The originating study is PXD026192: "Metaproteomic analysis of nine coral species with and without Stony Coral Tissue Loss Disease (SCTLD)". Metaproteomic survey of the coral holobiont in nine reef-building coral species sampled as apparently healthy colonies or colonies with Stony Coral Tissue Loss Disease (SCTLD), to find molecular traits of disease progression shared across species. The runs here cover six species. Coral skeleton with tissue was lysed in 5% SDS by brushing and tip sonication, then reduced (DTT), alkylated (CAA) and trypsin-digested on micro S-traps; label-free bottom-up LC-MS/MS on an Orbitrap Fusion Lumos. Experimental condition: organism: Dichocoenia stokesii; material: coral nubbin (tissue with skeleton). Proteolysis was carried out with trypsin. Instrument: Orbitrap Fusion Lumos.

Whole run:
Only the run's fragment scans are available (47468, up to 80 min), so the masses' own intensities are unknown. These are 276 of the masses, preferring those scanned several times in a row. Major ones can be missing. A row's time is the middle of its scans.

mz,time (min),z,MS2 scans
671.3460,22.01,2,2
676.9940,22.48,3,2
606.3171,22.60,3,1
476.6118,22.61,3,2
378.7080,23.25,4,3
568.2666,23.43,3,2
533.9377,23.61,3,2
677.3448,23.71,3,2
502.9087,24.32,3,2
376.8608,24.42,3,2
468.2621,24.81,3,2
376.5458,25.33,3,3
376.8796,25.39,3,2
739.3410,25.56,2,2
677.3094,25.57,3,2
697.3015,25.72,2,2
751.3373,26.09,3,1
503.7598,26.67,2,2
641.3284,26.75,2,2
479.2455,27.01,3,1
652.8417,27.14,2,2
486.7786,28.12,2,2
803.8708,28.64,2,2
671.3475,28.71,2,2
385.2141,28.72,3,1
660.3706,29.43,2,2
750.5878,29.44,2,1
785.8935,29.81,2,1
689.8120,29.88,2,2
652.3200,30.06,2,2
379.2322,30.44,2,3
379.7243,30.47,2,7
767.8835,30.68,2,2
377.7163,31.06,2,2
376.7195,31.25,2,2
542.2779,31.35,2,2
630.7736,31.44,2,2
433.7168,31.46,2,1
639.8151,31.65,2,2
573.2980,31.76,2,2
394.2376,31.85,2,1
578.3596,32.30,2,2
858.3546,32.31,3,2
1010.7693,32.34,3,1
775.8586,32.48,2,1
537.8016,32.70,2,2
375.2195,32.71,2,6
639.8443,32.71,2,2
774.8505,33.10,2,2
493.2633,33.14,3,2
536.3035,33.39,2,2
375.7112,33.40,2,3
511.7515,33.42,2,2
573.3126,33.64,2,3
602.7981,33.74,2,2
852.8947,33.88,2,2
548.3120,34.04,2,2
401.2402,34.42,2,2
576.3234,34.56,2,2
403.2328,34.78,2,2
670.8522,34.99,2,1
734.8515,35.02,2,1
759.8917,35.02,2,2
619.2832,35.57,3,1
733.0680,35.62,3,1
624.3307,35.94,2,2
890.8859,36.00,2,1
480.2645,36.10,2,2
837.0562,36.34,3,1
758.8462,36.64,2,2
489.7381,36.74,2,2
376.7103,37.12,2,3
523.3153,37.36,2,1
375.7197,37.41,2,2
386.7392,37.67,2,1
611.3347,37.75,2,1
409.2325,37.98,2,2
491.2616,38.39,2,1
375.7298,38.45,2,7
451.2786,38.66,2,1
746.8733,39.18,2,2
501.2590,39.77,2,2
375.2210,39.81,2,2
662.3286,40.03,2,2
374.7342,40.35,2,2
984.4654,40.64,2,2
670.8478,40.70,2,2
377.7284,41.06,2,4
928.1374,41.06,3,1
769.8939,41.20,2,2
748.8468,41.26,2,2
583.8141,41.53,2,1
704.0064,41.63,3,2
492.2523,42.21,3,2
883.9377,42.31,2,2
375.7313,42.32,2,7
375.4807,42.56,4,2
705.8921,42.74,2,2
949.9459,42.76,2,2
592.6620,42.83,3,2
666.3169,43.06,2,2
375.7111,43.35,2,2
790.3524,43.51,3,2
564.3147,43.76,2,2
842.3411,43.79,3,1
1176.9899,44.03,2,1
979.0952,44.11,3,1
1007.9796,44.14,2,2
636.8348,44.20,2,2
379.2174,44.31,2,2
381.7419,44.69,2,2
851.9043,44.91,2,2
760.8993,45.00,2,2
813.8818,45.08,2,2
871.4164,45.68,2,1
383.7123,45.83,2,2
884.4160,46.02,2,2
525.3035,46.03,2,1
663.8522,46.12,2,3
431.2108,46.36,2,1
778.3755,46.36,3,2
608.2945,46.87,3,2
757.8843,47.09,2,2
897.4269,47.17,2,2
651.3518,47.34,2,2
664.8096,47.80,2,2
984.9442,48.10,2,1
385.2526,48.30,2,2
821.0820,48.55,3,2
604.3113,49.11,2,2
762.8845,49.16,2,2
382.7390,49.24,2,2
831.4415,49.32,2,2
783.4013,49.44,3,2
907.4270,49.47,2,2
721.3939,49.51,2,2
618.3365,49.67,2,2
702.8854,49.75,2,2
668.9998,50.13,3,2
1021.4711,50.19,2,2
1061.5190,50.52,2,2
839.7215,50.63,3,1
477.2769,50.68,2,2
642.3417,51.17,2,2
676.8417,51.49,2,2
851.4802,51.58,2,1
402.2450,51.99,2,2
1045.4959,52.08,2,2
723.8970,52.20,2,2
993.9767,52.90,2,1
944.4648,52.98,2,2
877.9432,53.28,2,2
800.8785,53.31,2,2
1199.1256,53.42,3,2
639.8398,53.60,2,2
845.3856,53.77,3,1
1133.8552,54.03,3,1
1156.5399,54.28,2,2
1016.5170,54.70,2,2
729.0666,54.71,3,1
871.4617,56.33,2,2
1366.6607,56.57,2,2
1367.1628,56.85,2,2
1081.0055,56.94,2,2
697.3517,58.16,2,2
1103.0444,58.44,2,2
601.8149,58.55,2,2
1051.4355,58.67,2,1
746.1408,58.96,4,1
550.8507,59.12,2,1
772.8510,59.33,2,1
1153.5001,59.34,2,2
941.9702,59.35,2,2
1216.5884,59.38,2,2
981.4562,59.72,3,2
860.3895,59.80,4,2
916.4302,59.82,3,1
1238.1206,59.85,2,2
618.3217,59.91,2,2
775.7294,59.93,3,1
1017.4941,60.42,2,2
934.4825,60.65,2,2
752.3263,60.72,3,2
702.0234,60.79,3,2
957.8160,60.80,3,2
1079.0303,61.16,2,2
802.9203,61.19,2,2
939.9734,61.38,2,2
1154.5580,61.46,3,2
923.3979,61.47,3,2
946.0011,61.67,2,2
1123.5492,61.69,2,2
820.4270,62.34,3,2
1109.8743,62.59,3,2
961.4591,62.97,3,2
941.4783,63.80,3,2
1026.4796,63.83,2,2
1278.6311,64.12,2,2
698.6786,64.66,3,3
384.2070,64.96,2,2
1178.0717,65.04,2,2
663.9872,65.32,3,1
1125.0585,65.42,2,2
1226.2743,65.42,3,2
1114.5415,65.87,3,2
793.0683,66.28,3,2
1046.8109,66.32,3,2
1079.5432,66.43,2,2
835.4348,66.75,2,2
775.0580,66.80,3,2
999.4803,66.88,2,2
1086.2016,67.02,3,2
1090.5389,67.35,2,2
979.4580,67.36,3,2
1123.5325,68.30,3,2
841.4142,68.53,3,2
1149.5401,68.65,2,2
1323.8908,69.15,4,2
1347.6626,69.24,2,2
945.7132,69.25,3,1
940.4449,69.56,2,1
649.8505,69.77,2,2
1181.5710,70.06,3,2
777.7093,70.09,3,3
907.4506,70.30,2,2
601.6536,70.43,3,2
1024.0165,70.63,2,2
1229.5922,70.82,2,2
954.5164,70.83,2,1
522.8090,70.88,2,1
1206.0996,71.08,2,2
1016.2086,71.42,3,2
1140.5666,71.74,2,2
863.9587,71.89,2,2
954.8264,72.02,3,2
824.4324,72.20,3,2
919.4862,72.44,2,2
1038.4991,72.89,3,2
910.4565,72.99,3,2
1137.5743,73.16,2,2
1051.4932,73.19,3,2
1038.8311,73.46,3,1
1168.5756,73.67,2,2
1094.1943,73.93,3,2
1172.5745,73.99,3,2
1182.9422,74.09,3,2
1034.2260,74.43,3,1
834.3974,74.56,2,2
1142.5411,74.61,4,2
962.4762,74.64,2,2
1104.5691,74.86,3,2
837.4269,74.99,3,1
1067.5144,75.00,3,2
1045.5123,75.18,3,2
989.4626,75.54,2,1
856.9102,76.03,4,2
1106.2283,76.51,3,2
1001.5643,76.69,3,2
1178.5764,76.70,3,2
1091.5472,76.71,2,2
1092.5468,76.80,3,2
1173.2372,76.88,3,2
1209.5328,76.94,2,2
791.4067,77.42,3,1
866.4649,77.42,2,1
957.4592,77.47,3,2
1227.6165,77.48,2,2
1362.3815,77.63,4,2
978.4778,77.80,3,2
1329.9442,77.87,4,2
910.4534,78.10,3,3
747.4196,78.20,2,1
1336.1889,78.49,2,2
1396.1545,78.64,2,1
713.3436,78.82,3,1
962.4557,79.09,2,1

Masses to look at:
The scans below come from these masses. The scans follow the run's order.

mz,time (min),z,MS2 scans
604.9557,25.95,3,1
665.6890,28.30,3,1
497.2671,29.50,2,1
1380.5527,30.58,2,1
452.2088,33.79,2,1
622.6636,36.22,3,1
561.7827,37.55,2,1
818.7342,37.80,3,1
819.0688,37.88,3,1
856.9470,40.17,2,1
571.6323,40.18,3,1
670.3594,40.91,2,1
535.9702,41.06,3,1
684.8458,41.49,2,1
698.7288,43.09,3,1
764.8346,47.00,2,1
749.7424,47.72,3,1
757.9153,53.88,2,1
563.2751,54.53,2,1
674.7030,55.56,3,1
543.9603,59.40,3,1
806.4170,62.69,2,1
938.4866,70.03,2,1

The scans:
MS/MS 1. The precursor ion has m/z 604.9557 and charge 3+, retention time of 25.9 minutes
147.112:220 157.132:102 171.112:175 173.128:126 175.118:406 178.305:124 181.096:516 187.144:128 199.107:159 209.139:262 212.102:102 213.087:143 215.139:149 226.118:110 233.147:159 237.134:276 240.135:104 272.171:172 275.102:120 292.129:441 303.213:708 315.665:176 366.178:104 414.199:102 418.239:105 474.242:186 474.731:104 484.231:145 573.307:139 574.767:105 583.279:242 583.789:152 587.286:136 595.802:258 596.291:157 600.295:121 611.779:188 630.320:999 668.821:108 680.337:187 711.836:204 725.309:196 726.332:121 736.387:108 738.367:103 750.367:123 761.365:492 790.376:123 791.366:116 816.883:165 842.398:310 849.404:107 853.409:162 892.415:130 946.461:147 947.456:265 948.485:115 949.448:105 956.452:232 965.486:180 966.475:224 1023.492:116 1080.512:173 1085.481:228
Peak annotations: y1 +R = 175.12 | y2 +K = 303.21 | y3 +D = 418.24 | y5 +PD = 630.32 | y5^2+ = 315.67 | y7 +PD = 842.40 | y8 +N = 956.45 | y9 +E = 1085.48 | y10^2+ +H = 611.78 | y12^2+ +SI = 711.84 | y13^2+ +V = 761.37 | b2 +YQ = 292.13 | y14-NH3^2+ = 816.88 | b2-NH3 = 275.10 | b5-H2O = 573.31 | internal NP = 212.10 | internal PD = 213.09
Candidate: YQVSIHENPDPDDKR
Assignment confidence: firm, 99%

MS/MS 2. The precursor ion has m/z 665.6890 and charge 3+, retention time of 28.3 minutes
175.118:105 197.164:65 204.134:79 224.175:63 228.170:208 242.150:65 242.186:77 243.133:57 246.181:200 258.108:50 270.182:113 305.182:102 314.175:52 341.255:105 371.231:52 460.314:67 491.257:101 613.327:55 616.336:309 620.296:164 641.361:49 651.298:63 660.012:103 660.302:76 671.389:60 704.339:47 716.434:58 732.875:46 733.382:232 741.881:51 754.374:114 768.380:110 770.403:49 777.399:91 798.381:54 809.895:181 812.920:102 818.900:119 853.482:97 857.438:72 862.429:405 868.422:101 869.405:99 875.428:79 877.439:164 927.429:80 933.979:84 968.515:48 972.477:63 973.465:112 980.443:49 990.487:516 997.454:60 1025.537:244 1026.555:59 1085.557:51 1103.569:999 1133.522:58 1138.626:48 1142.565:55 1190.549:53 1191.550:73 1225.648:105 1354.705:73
Peak annotations: y2 +VK = 246.18 | y4 +TI = 460.31 | y6 +QQ = 716.43 | y7 +H = 853.48 | y8 +D = 968.52 | y9 +G = 1025.54 | y10 +I = 1138.63 | y11 +S = 1225.65 | y11^2+ = 613.33 | y12 +E = 1354.71 | y13^2+ +Q = 741.88 | y14^2+ +A = 777.40 | y15^2+ +A = 812.92 | y16^2+ +E = 877.44 | y17^2+ +L = 933.98 | b2 +KL = 242.19 | b3 +E = 371.23 | b6 +AAQ = 641.36 | b7 +E = 770.40 | b8 +S = 857.44 | b11 +IGD = 1142.57 | b13^2+ +HQ = 704.34 | b14^2+ +Q = 768.38 | b15^2+ +T = 818.90 | b16^2+ +I = 875.43 | y2-H2O = 228.17 | y3-H2O = 341.26 | y13-H2O^2+ = 732.88 | y16-H2O^2+ = 868.42 | b2-H2O = 224.18 | b15-H2O^2+ = 809.90 | parent-NH3^3+ = 660.01
Candidate: KLEAAQESIGDHQQTIVK
Assignment confidence: firm, 99%

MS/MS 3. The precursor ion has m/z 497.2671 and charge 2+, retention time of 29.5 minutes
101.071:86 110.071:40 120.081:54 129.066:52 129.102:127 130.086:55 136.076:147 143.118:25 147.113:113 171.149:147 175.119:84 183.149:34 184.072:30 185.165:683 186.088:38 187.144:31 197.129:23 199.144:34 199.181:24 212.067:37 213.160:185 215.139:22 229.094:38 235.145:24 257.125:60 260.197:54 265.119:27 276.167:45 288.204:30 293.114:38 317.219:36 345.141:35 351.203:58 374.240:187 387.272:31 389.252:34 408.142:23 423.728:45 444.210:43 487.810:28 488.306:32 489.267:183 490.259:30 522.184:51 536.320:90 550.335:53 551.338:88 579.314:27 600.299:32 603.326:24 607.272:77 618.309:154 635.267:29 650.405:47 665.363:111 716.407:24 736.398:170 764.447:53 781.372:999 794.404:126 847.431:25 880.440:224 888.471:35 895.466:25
Peak annotations: y1 +K = 147.11 | y2 +I = 260.20 | y3 +G = 317.22 | y4 +G = 374.24 | y5 +D = 489.27 | y6 +E = 618.31 | y7 +Y = 781.37 | y8 +V = 880.44 | b2 +IV = 213.16 | y1-H2O = 129.10 | y1-NH3 = 130.09 | y6-H2O = 600.30 | a2 = 185.17 | internal YE-CO = 265.12 | internal YE = 293.11 | internal YED = 408.14 | imm. Y = 136.08
Candidate: IVYEDGGIK
Assignment confidence: firm, 99%

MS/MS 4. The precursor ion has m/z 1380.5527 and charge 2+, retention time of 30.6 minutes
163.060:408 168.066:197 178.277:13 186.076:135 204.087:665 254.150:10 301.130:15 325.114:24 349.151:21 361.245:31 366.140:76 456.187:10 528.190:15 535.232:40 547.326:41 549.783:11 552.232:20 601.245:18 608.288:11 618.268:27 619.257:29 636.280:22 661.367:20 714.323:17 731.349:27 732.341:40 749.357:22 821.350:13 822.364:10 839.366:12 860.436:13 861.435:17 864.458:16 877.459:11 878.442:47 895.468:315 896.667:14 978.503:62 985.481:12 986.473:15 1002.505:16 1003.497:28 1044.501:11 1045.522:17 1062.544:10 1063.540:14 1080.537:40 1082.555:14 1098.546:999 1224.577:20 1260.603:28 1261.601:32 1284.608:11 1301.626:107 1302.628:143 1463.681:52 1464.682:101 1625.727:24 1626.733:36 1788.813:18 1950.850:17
Peak annotations: y3 +TLK = 361.25 | y4 +W = 547.33 | y5 +N = 661.37 | b3 +YAN = 349.15 | b4 +W = 535.23 | b5 +T = 636.28 | b6 +L = 749.36 | b5-H2O = 618.27 | b5-NH3 = 619.26 | b6-H2O = 731.35 | b6-NH3 = 732.34 | a5 = 608.29 | HexNAc-2H2O = 168.07 | HexNAc-H2O = 186.08 | HexNAc = 204.09 | HexHexNAc = 366.14 | Hex2HexNAc = 528.19 | Y1^2+ = 549.78 | Y0 = 895.47 | Y1 = 1098.55 | Y2 = 1301.63 | Y3 = 1463.68 | Y4 = 1625.73 | internal NW = 301.13 | Y2 isotope = 1302.63 | Y4 isotope = 1626.73
Candidate: YAN(+1864.63)WTLK
Assignment confidence: good, 90%

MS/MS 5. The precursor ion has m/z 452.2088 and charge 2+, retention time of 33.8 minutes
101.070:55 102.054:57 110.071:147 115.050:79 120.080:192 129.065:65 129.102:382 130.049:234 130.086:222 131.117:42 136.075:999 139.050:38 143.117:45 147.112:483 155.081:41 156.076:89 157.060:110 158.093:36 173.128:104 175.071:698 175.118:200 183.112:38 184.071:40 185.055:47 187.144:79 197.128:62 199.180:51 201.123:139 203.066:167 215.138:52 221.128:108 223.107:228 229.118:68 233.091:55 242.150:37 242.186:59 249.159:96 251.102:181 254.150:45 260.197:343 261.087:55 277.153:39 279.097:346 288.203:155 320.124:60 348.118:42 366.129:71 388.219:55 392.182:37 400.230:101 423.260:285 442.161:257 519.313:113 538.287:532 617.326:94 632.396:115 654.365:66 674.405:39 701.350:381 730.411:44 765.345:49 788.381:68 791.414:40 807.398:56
Peak annotations: y1 +K = 147.11 | y2 +L = 260.20 | y3 +Y = 423.26 | y4 +D = 538.29 | y5 +Y = 701.35 | y6 +S = 788.38 | b2 +DS = 203.07 | b3 +Y = 366.13 | y1-H2O = 129.10 | y1-NH3 = 130.09 | y2-H2O = 242.19 | b2-H2O = 185.06 | b3-H2O = 348.12 | a2 = 175.07 | internal SY-CO = 223.11 | internal SY-H2O = 233.09 | internal YL-CO = 249.16 | internal SY = 251.10 | internal YL = 277.15 | internal YD = 279.10 | internal DYL = 392.18 | internal YDY = 442.16 | imm. Y = 136.08
Candidate: DSYDYLK
Assignment confidence: firm, 99%

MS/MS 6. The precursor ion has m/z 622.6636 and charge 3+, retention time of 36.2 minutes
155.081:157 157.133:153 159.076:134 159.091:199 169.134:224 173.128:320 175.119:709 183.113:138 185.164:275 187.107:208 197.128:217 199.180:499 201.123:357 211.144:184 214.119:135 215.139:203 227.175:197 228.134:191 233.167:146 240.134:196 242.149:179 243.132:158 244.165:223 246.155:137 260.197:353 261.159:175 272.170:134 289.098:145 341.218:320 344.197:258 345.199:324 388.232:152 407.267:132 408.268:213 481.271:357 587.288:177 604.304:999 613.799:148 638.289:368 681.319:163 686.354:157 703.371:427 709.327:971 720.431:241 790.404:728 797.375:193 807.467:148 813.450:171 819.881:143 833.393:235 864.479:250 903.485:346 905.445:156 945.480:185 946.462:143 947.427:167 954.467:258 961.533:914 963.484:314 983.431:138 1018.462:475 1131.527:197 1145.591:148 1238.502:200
Peak annotations: y6 = 720.43 | y7 +S = 807.47 | y8 +G = 864.48 | y9 +P = 961.53 | y9^2+ = 481.27 | b6 = 638.29 | b7 +A = 709.33 | b9 +PV = 905.45 | b13-NH3^2+ = 613.80
Candidate: GHVTQDAPVPGSPLYTVK
Assignment confidence: good, 90%

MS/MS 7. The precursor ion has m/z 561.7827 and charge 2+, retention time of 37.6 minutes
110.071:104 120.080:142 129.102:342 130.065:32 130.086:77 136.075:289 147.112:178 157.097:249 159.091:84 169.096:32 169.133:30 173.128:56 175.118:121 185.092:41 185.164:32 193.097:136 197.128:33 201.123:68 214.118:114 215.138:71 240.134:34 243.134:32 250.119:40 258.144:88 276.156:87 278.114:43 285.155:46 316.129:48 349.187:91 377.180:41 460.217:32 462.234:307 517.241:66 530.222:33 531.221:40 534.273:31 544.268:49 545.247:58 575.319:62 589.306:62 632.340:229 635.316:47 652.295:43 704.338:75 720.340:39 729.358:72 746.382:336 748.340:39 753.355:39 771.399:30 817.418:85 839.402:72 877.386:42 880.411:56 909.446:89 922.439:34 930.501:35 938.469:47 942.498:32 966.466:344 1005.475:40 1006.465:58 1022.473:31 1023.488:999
Peak annotations: y1 +K = 147.11 | y2 +E = 276.16 | y3 +W = 462.23 | y4 +L = 575.32 | y5 +G = 632.34 | y6 +N = 746.38 | y7 +Y = 909.45 | y8 +G = 966.47 | y9 +G = 1023.49 | b2 +VG = 157.10 | b3 +G = 214.12 | b4 +Y = 377.18 | y1-NH3 = 130.09 | y2-H2O = 258.14 | y6-NH3 = 729.36 | y9-H2O = 1005.48 | y9-NH3 = 1006.47 | b6-NH3 = 531.22 | a2 = 129.10 | a4 = 349.19 | internal YN-CO = 250.12 | internal YN = 278.11 | internal NGL = 285.16 | internal WE = 316.13 | imm. Y = 136.08 | imm. W = 159.09
Candidate: VGGYNGLWEK
Assignment confidence: firm, 99%

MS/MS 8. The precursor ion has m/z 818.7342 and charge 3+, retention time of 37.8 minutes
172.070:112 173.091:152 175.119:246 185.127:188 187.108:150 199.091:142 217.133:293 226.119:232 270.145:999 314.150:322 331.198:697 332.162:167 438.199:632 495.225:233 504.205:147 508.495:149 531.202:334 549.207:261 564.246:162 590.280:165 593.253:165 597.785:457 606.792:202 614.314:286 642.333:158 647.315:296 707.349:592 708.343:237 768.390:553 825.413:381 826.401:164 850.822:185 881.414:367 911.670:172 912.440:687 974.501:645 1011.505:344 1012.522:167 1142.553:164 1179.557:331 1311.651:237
Peak annotations: y3 +PSK = 331.20 | y6 +PAD = 614.31 | y8 +PG = 768.39 | y9 +G = 825.41 | y10 +S = 912.44 | y11 +V = 1011.51 | y12 +M = 1142.55 | b9 = 881.41 | b12^2+ +PFS = 606.79 | b13 +V = 1311.65 | b12-H2O^2+ = 597.79 | b13-H2O^2+ = 647.32 | internal GPA = 226.12 | internal SPF-H2O = 314.15 | internal SPF = 332.16 | internal PGPAD = 438.20
Candidate: KSGNHVNGSPFSVMVSGPGPADPSK as its M+1 isotope
Assignment confidence: good, 90%

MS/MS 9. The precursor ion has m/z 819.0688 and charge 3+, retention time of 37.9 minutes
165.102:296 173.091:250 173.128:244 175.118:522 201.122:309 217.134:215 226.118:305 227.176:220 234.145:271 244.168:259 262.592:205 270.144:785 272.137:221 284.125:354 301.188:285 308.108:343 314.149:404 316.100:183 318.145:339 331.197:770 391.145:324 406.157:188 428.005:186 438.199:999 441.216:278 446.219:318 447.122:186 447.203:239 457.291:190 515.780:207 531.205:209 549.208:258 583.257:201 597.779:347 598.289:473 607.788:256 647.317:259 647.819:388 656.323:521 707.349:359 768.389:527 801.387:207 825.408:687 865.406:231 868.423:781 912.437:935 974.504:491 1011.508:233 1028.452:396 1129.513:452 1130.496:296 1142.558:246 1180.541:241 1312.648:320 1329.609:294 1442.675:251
Peak annotations: y2 +SK = 234.15 | y3 +P = 331.20 | y4 +D = 446.22 | y8 = 768.39 | y9 +G = 825.41 | y10 +S = 912.44 | y11 +V = 1011.51 | y12 +M = 1142.56 | b9^2+ = 441.22 | b13^2+ = 656.32 | b14 +M = 1442.68 | b12-H2O^2+ = 597.78 | b13-H2O^2+ = 647.32 | b13-NH3^2+ = 647.82 | internal GPA = 226.12 | internal PAD = 284.13 | internal SVM = 318.15 | internal PGPAD = 438.20
Candidate: KSGNHVNGSPFSVMVSGPGPADPSK as its M+2 isotope
Assignment confidence: good, 90%

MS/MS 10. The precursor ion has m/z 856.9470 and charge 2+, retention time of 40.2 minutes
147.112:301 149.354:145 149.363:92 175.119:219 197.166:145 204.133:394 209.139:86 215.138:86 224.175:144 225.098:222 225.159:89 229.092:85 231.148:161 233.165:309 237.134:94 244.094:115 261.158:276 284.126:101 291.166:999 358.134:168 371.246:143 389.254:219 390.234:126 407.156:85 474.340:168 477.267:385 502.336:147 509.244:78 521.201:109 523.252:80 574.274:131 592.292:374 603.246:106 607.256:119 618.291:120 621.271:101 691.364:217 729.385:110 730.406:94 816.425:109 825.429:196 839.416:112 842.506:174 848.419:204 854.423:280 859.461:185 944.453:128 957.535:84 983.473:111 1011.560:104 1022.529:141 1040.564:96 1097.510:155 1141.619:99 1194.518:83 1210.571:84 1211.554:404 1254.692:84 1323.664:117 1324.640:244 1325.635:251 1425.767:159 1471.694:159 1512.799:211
Peak annotations: y1 +K = 147.11 | y2 +G = 204.13 | y3 +S = 291.17 | y4 +V = 390.23 | y5 +S = 477.27 | y6 +D = 592.29 | y7 +V = 691.36 | y8 +Y = 854.42 | y9 +E = 983.47 | y10 +N = 1097.51 | y11 +N = 1211.55 | y12 +I = 1324.64 | y13 +F = 1471.69 | b3 +KLF = 389.25 | b4 +I = 502.34 | b7 +NNE = 859.46 | b8 +Y = 1022.53 | b11 +VDS = 1323.66 | y6-H2O = 574.27 | y11-NH3 = 1194.52 | b2-H2O = 224.18 | b2-NH3 = 225.16 | b3-H2O = 371.25 | a4 = 474.34 | internal NN = 229.09 | internal LF-CO = 233.17 | internal NE = 244.09 | internal LF = 261.16 | internal NNE = 358.13 | internal NEY = 407.16 | internal NNEY = 521.20 | y12 isotope = 1325.64
Candidate: KLFINNEYVDSVSGK
Assignment confidence: firm, 99%

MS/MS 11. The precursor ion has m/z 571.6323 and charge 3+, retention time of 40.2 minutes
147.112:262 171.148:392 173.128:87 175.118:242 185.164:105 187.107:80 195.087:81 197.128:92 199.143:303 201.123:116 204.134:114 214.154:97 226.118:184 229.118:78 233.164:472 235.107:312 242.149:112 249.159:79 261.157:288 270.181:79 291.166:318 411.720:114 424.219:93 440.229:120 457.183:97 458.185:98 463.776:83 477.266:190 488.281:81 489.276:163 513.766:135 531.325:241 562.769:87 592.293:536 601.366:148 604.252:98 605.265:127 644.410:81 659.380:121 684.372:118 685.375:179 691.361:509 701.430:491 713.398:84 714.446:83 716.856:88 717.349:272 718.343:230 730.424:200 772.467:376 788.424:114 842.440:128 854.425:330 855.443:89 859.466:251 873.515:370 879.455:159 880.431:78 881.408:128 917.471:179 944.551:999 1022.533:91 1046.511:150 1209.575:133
The same neutral mass as scan 10, in a different charge state and at about the same time. The peaks in common include scan 10's b8, y1, y2, y3, y5, y6, y7 and y8.
Peak annotations: y1 +K = 147.11 | y2 +G = 204.13 | y3 +S = 291.17 | y5 +SV = 477.27 | y6 +D = 592.29 | y7 +V = 691.36 | y8 +Y = 854.43 | b6 = 730.42 | b7 +E = 859.47 | b8 +Y = 1022.53 | y2-NH3 = 187.11 | b6-NH3 = 713.40 | b7-NH3 = 842.44
Candidate: KLFINNEYVDSVSGK
Assignment confidence: firm, 99%
Probable second peptide in the scan: DFGHFLYNK, 2+, precursor 570.78. Ions: y2 = 261.16 | y3 = 424.22 | b4 = 457.18 | b5 = 604.25 | y5 = 684.37

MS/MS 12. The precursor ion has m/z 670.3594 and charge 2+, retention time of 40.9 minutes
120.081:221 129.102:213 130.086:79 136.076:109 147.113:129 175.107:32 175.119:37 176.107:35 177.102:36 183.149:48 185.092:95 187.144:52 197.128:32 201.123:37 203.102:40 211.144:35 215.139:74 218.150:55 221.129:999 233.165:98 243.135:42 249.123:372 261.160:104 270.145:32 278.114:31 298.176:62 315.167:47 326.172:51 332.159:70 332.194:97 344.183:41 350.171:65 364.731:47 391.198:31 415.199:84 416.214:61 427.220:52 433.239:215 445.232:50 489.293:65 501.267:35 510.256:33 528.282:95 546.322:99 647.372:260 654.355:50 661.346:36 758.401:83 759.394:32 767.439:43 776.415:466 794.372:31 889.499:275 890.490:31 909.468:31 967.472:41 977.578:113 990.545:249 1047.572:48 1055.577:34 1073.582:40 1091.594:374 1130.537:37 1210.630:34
Peak annotations: y1 +K = 147.11 | y2 +A = 218.15 | y3 +N = 332.19 | y4 +T = 433.24 | y5 +I = 546.32 | y6 +T = 647.37 | y7 +E = 776.42 | y8 +I = 889.50 | y9 +T = 990.55 | y10 +T = 1091.59 | b2 +TF = 249.12 | b3 +T = 350.17 | y1-H2O = 129.10 | y1-NH3 = 130.09 | y2-NH3 = 201.12 | y3-NH3 = 315.17 | y4-NH3 = 416.21 | y7-H2O = 758.40 | y7-NH3 = 759.39 | y10-H2O = 1073.58 | b3-H2O = 332.16 | a2 = 221.13 | internal TT-CO = 175.11 | internal TT-H2O = 185.09 | internal TI-CO = 187.14 | internal TI-H2O = 197.13 | internal TT = 203.10 | internal TI = 215.14 | internal IE = 243.14 | internal TIE-H2O = 326.17 | internal TIE = 344.18 | internal TTIE = 445.23 | imm. F = 120.08
Candidate: TFTTIETITNAK
Assignment confidence: firm, 99%

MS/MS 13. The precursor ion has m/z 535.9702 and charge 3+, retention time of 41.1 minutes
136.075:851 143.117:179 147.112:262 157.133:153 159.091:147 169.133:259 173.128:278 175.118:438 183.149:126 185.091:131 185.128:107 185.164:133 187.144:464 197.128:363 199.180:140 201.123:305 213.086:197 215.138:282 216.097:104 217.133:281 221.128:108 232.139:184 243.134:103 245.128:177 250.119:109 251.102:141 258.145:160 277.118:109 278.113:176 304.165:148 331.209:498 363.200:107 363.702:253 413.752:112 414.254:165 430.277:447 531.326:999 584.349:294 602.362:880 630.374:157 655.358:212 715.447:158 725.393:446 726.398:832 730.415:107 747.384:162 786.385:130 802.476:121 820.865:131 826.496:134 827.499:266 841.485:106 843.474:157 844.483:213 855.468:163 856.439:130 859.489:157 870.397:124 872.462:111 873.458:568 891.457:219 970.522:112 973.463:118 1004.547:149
Peak annotations: y1 +R = 175.12 | y2 +G = 232.14 | y3 +V = 331.21 | y4 +V = 430.28 | y5 +T = 531.33 | y6 +A = 602.36 | y7 +L = 715.45 | y8 +S = 802.48 | y9 +G = 859.49 | b8 = 891.46 | b9 +L = 1004.55 | y9-H2O = 841.49 | b8-H2O = 873.46 | internal GSL = 258.15 | imm. Y = 136.08
Candidate: LKDINYGSLATVVGR
Assignment confidence: firm, 99%

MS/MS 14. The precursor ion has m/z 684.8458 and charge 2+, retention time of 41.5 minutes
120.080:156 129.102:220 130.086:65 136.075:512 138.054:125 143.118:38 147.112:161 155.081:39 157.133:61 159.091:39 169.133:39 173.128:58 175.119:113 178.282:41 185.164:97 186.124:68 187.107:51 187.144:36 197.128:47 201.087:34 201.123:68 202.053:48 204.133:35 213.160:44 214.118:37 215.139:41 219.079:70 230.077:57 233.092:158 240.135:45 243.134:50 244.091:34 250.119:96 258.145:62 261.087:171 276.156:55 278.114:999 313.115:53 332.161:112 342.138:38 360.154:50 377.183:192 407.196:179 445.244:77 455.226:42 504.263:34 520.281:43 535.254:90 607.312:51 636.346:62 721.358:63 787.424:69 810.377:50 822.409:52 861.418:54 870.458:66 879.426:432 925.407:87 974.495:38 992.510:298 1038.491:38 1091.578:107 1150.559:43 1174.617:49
Peak annotations: y1 +K = 147.11 | y2 +E = 276.16 | y3 +M = 407.20 | y4 +I = 520.28 | y5 +S = 607.31 | y6 +N = 721.36 | y7 +T = 822.41 | y8 +G = 879.43 | y9 +L = 992.51 | y10 +V = 1091.58 | b2 +YN = 278.11 | b3 +V = 377.18 | y1-H2O = 129.10 | y1-NH3 = 130.09 | y2-H2O = 258.15 | y8-H2O = 861.42 | y9-H2O = 974.50 | b2-NH3 = 261.09 | b3-NH3 = 360.15 | a2 = 250.12 | internal SI-CO = 173.13 | internal VL-CO = 185.16 | internal NV-CO = 186.12 | internal SI = 201.12 | internal VL = 213.16 | internal NV = 214.12 | imm. Y = 136.08
Candidate: YNVLGTNSIMEK
Assignment confidence: firm, 99%

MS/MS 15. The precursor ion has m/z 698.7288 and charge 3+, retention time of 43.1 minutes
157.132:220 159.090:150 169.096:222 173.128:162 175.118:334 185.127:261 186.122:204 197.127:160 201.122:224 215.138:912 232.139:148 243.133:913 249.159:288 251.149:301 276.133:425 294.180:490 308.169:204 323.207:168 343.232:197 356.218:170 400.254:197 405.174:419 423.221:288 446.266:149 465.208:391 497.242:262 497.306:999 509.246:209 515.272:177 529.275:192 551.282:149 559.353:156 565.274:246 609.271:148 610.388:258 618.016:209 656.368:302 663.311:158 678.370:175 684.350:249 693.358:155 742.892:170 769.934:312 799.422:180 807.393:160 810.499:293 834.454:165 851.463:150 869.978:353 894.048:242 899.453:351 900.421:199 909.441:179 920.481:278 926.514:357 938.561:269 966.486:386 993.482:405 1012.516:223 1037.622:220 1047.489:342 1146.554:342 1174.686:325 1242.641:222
Peak annotations: no assignments
Candidate: unidentified

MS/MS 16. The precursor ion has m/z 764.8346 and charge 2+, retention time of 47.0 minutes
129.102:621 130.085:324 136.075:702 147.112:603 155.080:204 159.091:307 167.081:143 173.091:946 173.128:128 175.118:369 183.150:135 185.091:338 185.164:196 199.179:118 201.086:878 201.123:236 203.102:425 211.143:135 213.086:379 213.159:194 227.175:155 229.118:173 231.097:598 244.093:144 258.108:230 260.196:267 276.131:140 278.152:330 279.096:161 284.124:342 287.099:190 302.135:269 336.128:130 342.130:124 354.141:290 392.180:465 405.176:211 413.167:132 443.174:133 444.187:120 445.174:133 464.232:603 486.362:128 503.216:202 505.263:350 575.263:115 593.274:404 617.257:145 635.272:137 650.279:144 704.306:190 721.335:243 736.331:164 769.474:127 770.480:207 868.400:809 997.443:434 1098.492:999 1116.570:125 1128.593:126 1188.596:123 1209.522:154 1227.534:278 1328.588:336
Peak annotations: y1 +K = 147.11 | y2 +M = 278.15 | y3 +W = 464.23 | y4 +E = 593.27 | y5 +Q = 721.34 | y6 +F = 868.40 | y7 +E = 997.44 | y8 +T = 1098.49 | y9 +E = 1227.53 | y10 +T = 1328.59 | b2 +AE = 201.09 | b3 +T = 302.14 | y1-H2O = 129.10 | y1-NH3 = 130.09 | y4-H2O = 575.26 | y5-NH3 = 704.31 | y9-H2O = 1209.52 | b3-H2O = 284.12 | b4-H2O = 413.17 | a2 = 173.09 | internal ET-CO = 203.10 | internal ET-H2O = 213.09 | internal ET = 231.10 | internal QE = 258.11 | internal FQ = 276.13 | internal EFQ = 405.18 | internal QEW = 444.19 | imm. W = 159.09
Candidate: AETETEFQEWMK
Assignment confidence: firm, 99%

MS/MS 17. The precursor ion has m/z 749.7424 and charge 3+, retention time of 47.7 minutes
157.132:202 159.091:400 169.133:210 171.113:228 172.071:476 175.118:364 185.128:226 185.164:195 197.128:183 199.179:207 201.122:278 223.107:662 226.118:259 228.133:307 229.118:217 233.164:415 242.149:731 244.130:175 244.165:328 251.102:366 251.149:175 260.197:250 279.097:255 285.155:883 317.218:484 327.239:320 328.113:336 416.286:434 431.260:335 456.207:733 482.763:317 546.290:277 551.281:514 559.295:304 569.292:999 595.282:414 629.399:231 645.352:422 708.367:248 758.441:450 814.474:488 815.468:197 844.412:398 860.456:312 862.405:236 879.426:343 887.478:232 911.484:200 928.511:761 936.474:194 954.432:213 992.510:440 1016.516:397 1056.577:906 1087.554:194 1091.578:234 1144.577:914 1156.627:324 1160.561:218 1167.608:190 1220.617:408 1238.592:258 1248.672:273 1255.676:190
Peak annotations: y2 +LK = 260.20 | y3 +G = 317.22 | y4 +V = 416.29 | y6 +NV = 629.40 | y8 +GQ = 814.47 | y9 +N = 928.51 | y11 +EV = 1156.63 | y12 +V = 1255.68 | b2 +NG = 172.07 | b3 +L = 285.16 | b8 = 879.43 | b9 +L = 992.51 | b10 +V = 1091.58 | b10^2+ = 546.29 | b11 +E = 1220.62 | y9-NH3 = 911.48 | b8-NH3 = 862.41 | b13-H2O^2+ = 708.37
Candidate: NGLLTEHNLVEVNGQNVVGLK
Assignment confidence: firm, 99%

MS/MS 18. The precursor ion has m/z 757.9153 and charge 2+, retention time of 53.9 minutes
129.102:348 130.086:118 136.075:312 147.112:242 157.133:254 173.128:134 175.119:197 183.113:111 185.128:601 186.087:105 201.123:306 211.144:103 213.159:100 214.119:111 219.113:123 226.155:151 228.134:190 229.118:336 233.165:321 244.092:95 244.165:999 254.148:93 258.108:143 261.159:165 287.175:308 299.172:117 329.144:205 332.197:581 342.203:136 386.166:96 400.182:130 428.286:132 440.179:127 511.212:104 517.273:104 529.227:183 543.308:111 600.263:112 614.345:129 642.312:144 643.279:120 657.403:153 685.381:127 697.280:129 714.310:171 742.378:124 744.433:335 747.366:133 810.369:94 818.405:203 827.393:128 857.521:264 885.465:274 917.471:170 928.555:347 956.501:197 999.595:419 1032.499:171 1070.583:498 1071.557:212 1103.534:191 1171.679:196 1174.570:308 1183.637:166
Peak annotations: y1 +K = 147.11 | y2 +P = 244.17 | y4 +AI = 428.29 | y5 +D = 543.31 | y6 +A = 614.35 | y7 +A = 685.38 | y9 +Q(+0.98)A = 885.47 | y10 +A = 956.50 | y12 +LN = 1183.64 | b2 +LA = 185.13 | b3 +F = 332.20 | y1-H2O = 129.10 | y1-NH3 = 130.09 | y2-H2O = 226.16 | b7-NH3 = 742.38 | a2 = 157.13 | internal AAA = 214.12 | internal AAD = 258.11 | internal LNA = 299.17 | internal AAAD = 329.14 | internal NAQ(+0.98)A = 386.17
Candidate: LAFLNAQ(+0.98)AAADAIPK
Assignment confidence: firm, 98%

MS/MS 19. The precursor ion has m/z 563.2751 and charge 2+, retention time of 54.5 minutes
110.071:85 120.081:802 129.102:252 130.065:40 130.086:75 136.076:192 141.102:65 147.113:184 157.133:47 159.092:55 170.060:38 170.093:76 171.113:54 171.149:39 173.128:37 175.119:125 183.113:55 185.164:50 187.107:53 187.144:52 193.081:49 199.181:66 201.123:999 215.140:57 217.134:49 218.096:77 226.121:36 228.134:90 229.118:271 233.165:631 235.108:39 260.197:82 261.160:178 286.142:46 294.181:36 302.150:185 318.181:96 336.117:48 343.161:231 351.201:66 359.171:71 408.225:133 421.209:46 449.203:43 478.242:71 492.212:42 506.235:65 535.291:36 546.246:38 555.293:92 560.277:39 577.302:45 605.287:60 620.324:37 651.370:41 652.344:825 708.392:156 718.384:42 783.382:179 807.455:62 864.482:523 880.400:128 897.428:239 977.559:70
Peak annotations: y1 +K = 147.11 | y2 +F = 294.18 | y3 +G = 351.20 | y4 +G = 408.23 | y5 +F = 555.29 | y6 +P = 652.34 | y7 +M = 783.38 | y8 +N = 897.43 | b2 +DL = 229.12 | b3 +N = 343.16 | y1-H2O = 129.10 | y1-NH3 = 130.09 | y8-NH3 = 880.40 | a2 = 201.12 | internal LN = 228.13 | internal PFG = 302.15 | internal PFGG = 359.17 | imm. F = 120.08
Candidate: DLNMPFGGFK
Assignment confidence: firm, 99%

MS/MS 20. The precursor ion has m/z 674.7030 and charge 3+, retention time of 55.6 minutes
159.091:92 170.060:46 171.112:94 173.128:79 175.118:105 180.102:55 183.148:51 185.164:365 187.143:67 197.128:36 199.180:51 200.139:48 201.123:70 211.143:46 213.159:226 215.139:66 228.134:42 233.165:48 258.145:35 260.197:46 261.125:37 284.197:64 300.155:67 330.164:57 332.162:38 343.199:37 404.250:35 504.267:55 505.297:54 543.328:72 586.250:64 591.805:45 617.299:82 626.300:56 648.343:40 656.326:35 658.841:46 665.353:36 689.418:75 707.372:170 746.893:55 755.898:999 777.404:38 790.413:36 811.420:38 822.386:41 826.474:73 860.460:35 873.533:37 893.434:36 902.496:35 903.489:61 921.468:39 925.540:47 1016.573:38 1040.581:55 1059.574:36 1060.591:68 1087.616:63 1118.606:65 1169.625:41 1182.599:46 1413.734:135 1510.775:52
Peak annotations: no assignments
Candidate: unknown

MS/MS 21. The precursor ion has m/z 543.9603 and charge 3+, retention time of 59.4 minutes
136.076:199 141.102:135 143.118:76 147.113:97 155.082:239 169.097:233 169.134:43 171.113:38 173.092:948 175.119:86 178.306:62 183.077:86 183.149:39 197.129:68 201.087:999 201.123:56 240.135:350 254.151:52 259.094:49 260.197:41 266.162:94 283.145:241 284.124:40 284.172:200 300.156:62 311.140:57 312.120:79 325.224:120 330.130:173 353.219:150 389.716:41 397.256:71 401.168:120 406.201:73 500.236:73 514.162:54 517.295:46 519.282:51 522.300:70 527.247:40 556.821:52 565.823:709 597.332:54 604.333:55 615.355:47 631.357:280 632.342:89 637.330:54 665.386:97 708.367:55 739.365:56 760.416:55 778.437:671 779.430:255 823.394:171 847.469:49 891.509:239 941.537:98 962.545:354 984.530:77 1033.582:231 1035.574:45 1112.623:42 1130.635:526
Peak annotations: y1 +K = 147.11 | y2 +H = 284.17 | y3 +L = 397.26 | y5 +SF = 631.36 | y6^2+ +F = 389.72 | y7 +I = 891.51 | y8 +A = 962.55 | y9 +A = 1033.58 | y9^2+ = 517.30 | y10 +P = 1130.64 | y10^2+ = 565.82 | y11^2+ +V = 615.36 | b2 +AE = 201.09 | b3 +E = 330.13 | b4 +A = 401.17 | b5 +V = 500.24 | b8 +PAA = 739.37 | y2-H2O = 266.16 | y6-H2O = 760.42 | y10-H2O = 1112.62 | y10-H2O^2+ = 556.82 | b2-H2O = 183.08 | b3-H2O = 312.12 | a2 = 173.09 | internal PA-CO = 141.10 | internal AV-CO = 143.12 | internal PA = 169.10 | internal VP-CO = 169.13 | internal AV = 171.11 | internal VP = 197.13 | internal PAA = 240.14 | internal EE = 259.09 | internal EAV = 300.16 | internal PAAI = 353.22
Candidate: AEEAVPAAIFSFLHK
Assignment confidence: firm, 99%

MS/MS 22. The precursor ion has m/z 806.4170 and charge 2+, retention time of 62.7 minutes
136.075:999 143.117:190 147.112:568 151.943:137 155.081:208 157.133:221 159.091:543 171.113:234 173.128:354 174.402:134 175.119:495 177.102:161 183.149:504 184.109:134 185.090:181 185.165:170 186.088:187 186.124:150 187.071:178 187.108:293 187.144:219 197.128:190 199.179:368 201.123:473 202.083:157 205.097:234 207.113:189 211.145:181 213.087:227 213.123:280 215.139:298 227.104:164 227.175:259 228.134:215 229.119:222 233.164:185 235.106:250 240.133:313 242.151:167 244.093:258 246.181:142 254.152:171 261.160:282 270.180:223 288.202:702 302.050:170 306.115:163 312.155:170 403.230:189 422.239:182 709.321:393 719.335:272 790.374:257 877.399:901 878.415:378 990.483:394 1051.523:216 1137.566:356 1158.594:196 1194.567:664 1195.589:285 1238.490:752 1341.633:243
Peak annotations: no assignments
Candidate: not identified

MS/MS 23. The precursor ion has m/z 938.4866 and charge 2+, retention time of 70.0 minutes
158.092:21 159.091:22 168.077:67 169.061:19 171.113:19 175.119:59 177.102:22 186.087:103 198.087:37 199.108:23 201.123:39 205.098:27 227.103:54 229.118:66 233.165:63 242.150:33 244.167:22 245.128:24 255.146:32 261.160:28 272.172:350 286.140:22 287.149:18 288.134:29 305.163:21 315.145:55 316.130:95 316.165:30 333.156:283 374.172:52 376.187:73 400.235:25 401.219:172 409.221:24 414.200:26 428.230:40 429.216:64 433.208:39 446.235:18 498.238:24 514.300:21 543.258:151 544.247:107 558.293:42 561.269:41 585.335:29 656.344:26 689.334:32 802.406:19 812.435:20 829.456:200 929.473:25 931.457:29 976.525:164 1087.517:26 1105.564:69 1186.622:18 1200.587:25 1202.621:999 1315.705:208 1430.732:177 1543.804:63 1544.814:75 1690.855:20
Peak annotations: y1 +R = 175.12 | y2 +P = 272.17 | y3 +E = 401.22 | y4 +L = 514.30 | y5 +A = 585.34 | y7 +PF = 829.46 | y8 +F = 976.53 | y9 +E = 1105.56 | y10 +P = 1202.62 | y11 +L = 1315.71 | y12 +D = 1430.73 | y13 +I = 1543.80 | b2 +QG = 186.09 | b3 +F = 333.16 | b4 +I = 446.24 | b5 +D = 561.27 | y2-NH3 = 255.15 | y7-NH3 = 812.44 | b2-H2O = 168.08 | b2-NH3 = 169.06 | b3-H2O = 315.15 | b3-NH3 = 316.13 | b4-H2O = 428.23 | b4-NH3 = 429.22 | b5-H2O = 543.26 | b6-H2O = 656.34 | a2 = 158.09 | a3 = 305.16 | parent-H2O^2+ = 929.47 | internal GF-CO = 177.10 | internal PE-CO = 199.11 | internal ID-CO = 201.12 | internal GF = 205.10 | internal PE = 227.10 | internal ID = 229.12 | internal FI-CO = 233.17 | internal FP = 245.13 | internal FI = 261.16 | internal PFA = 316.17 | internal PEF = 374.17 | internal FID = 376.19 | internal GFID = 433.21 | internal PFALE = 558.29 | internal PEFPFA = 689.33 | y13 isotope = 1544.81
Candidate: QGFIDLPEFPFALEPR
Assignment confidence: firm, 99%

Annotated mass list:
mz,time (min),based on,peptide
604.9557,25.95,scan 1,YQVSIHENPDPDDKR
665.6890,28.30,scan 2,KLEAAQESIGDHQQTIVK
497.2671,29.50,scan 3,IVYEDGGIK
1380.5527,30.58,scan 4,YAN(+1864.63)WTLK
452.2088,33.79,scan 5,DSYDYLK
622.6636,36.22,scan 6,GHVTQDAPVPGSPLYTVK
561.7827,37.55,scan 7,VGGYNGLWEK
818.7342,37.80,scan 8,KSGNHVNGSPFSVMVSGPGPADPSK as its M+1 isotope
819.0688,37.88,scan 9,KSGNHVNGSPFSVMVSGPGPADPSK as its M+2 isotope
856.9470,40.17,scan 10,KLFINNEYVDSVSGK
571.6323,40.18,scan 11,KLFINNEYVDSVSGK
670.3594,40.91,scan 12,TFTTIETITNAK
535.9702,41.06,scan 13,LKDINYGSLATVVGR
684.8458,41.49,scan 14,YNVLGTNSIMEK
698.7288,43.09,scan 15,unknown
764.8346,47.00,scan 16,AETETEFQEWMK
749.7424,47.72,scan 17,NGLLTEHNLVEVNGQNVVGLK
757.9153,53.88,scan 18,LAFLNAQ(+0.98)AAADAIPK
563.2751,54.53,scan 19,DLNMPFGGFK
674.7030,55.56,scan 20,unknown
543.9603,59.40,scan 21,AEEAVPAAIFSFLHK
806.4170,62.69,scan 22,unknown
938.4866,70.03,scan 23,QGFIDLPEFPFALEPR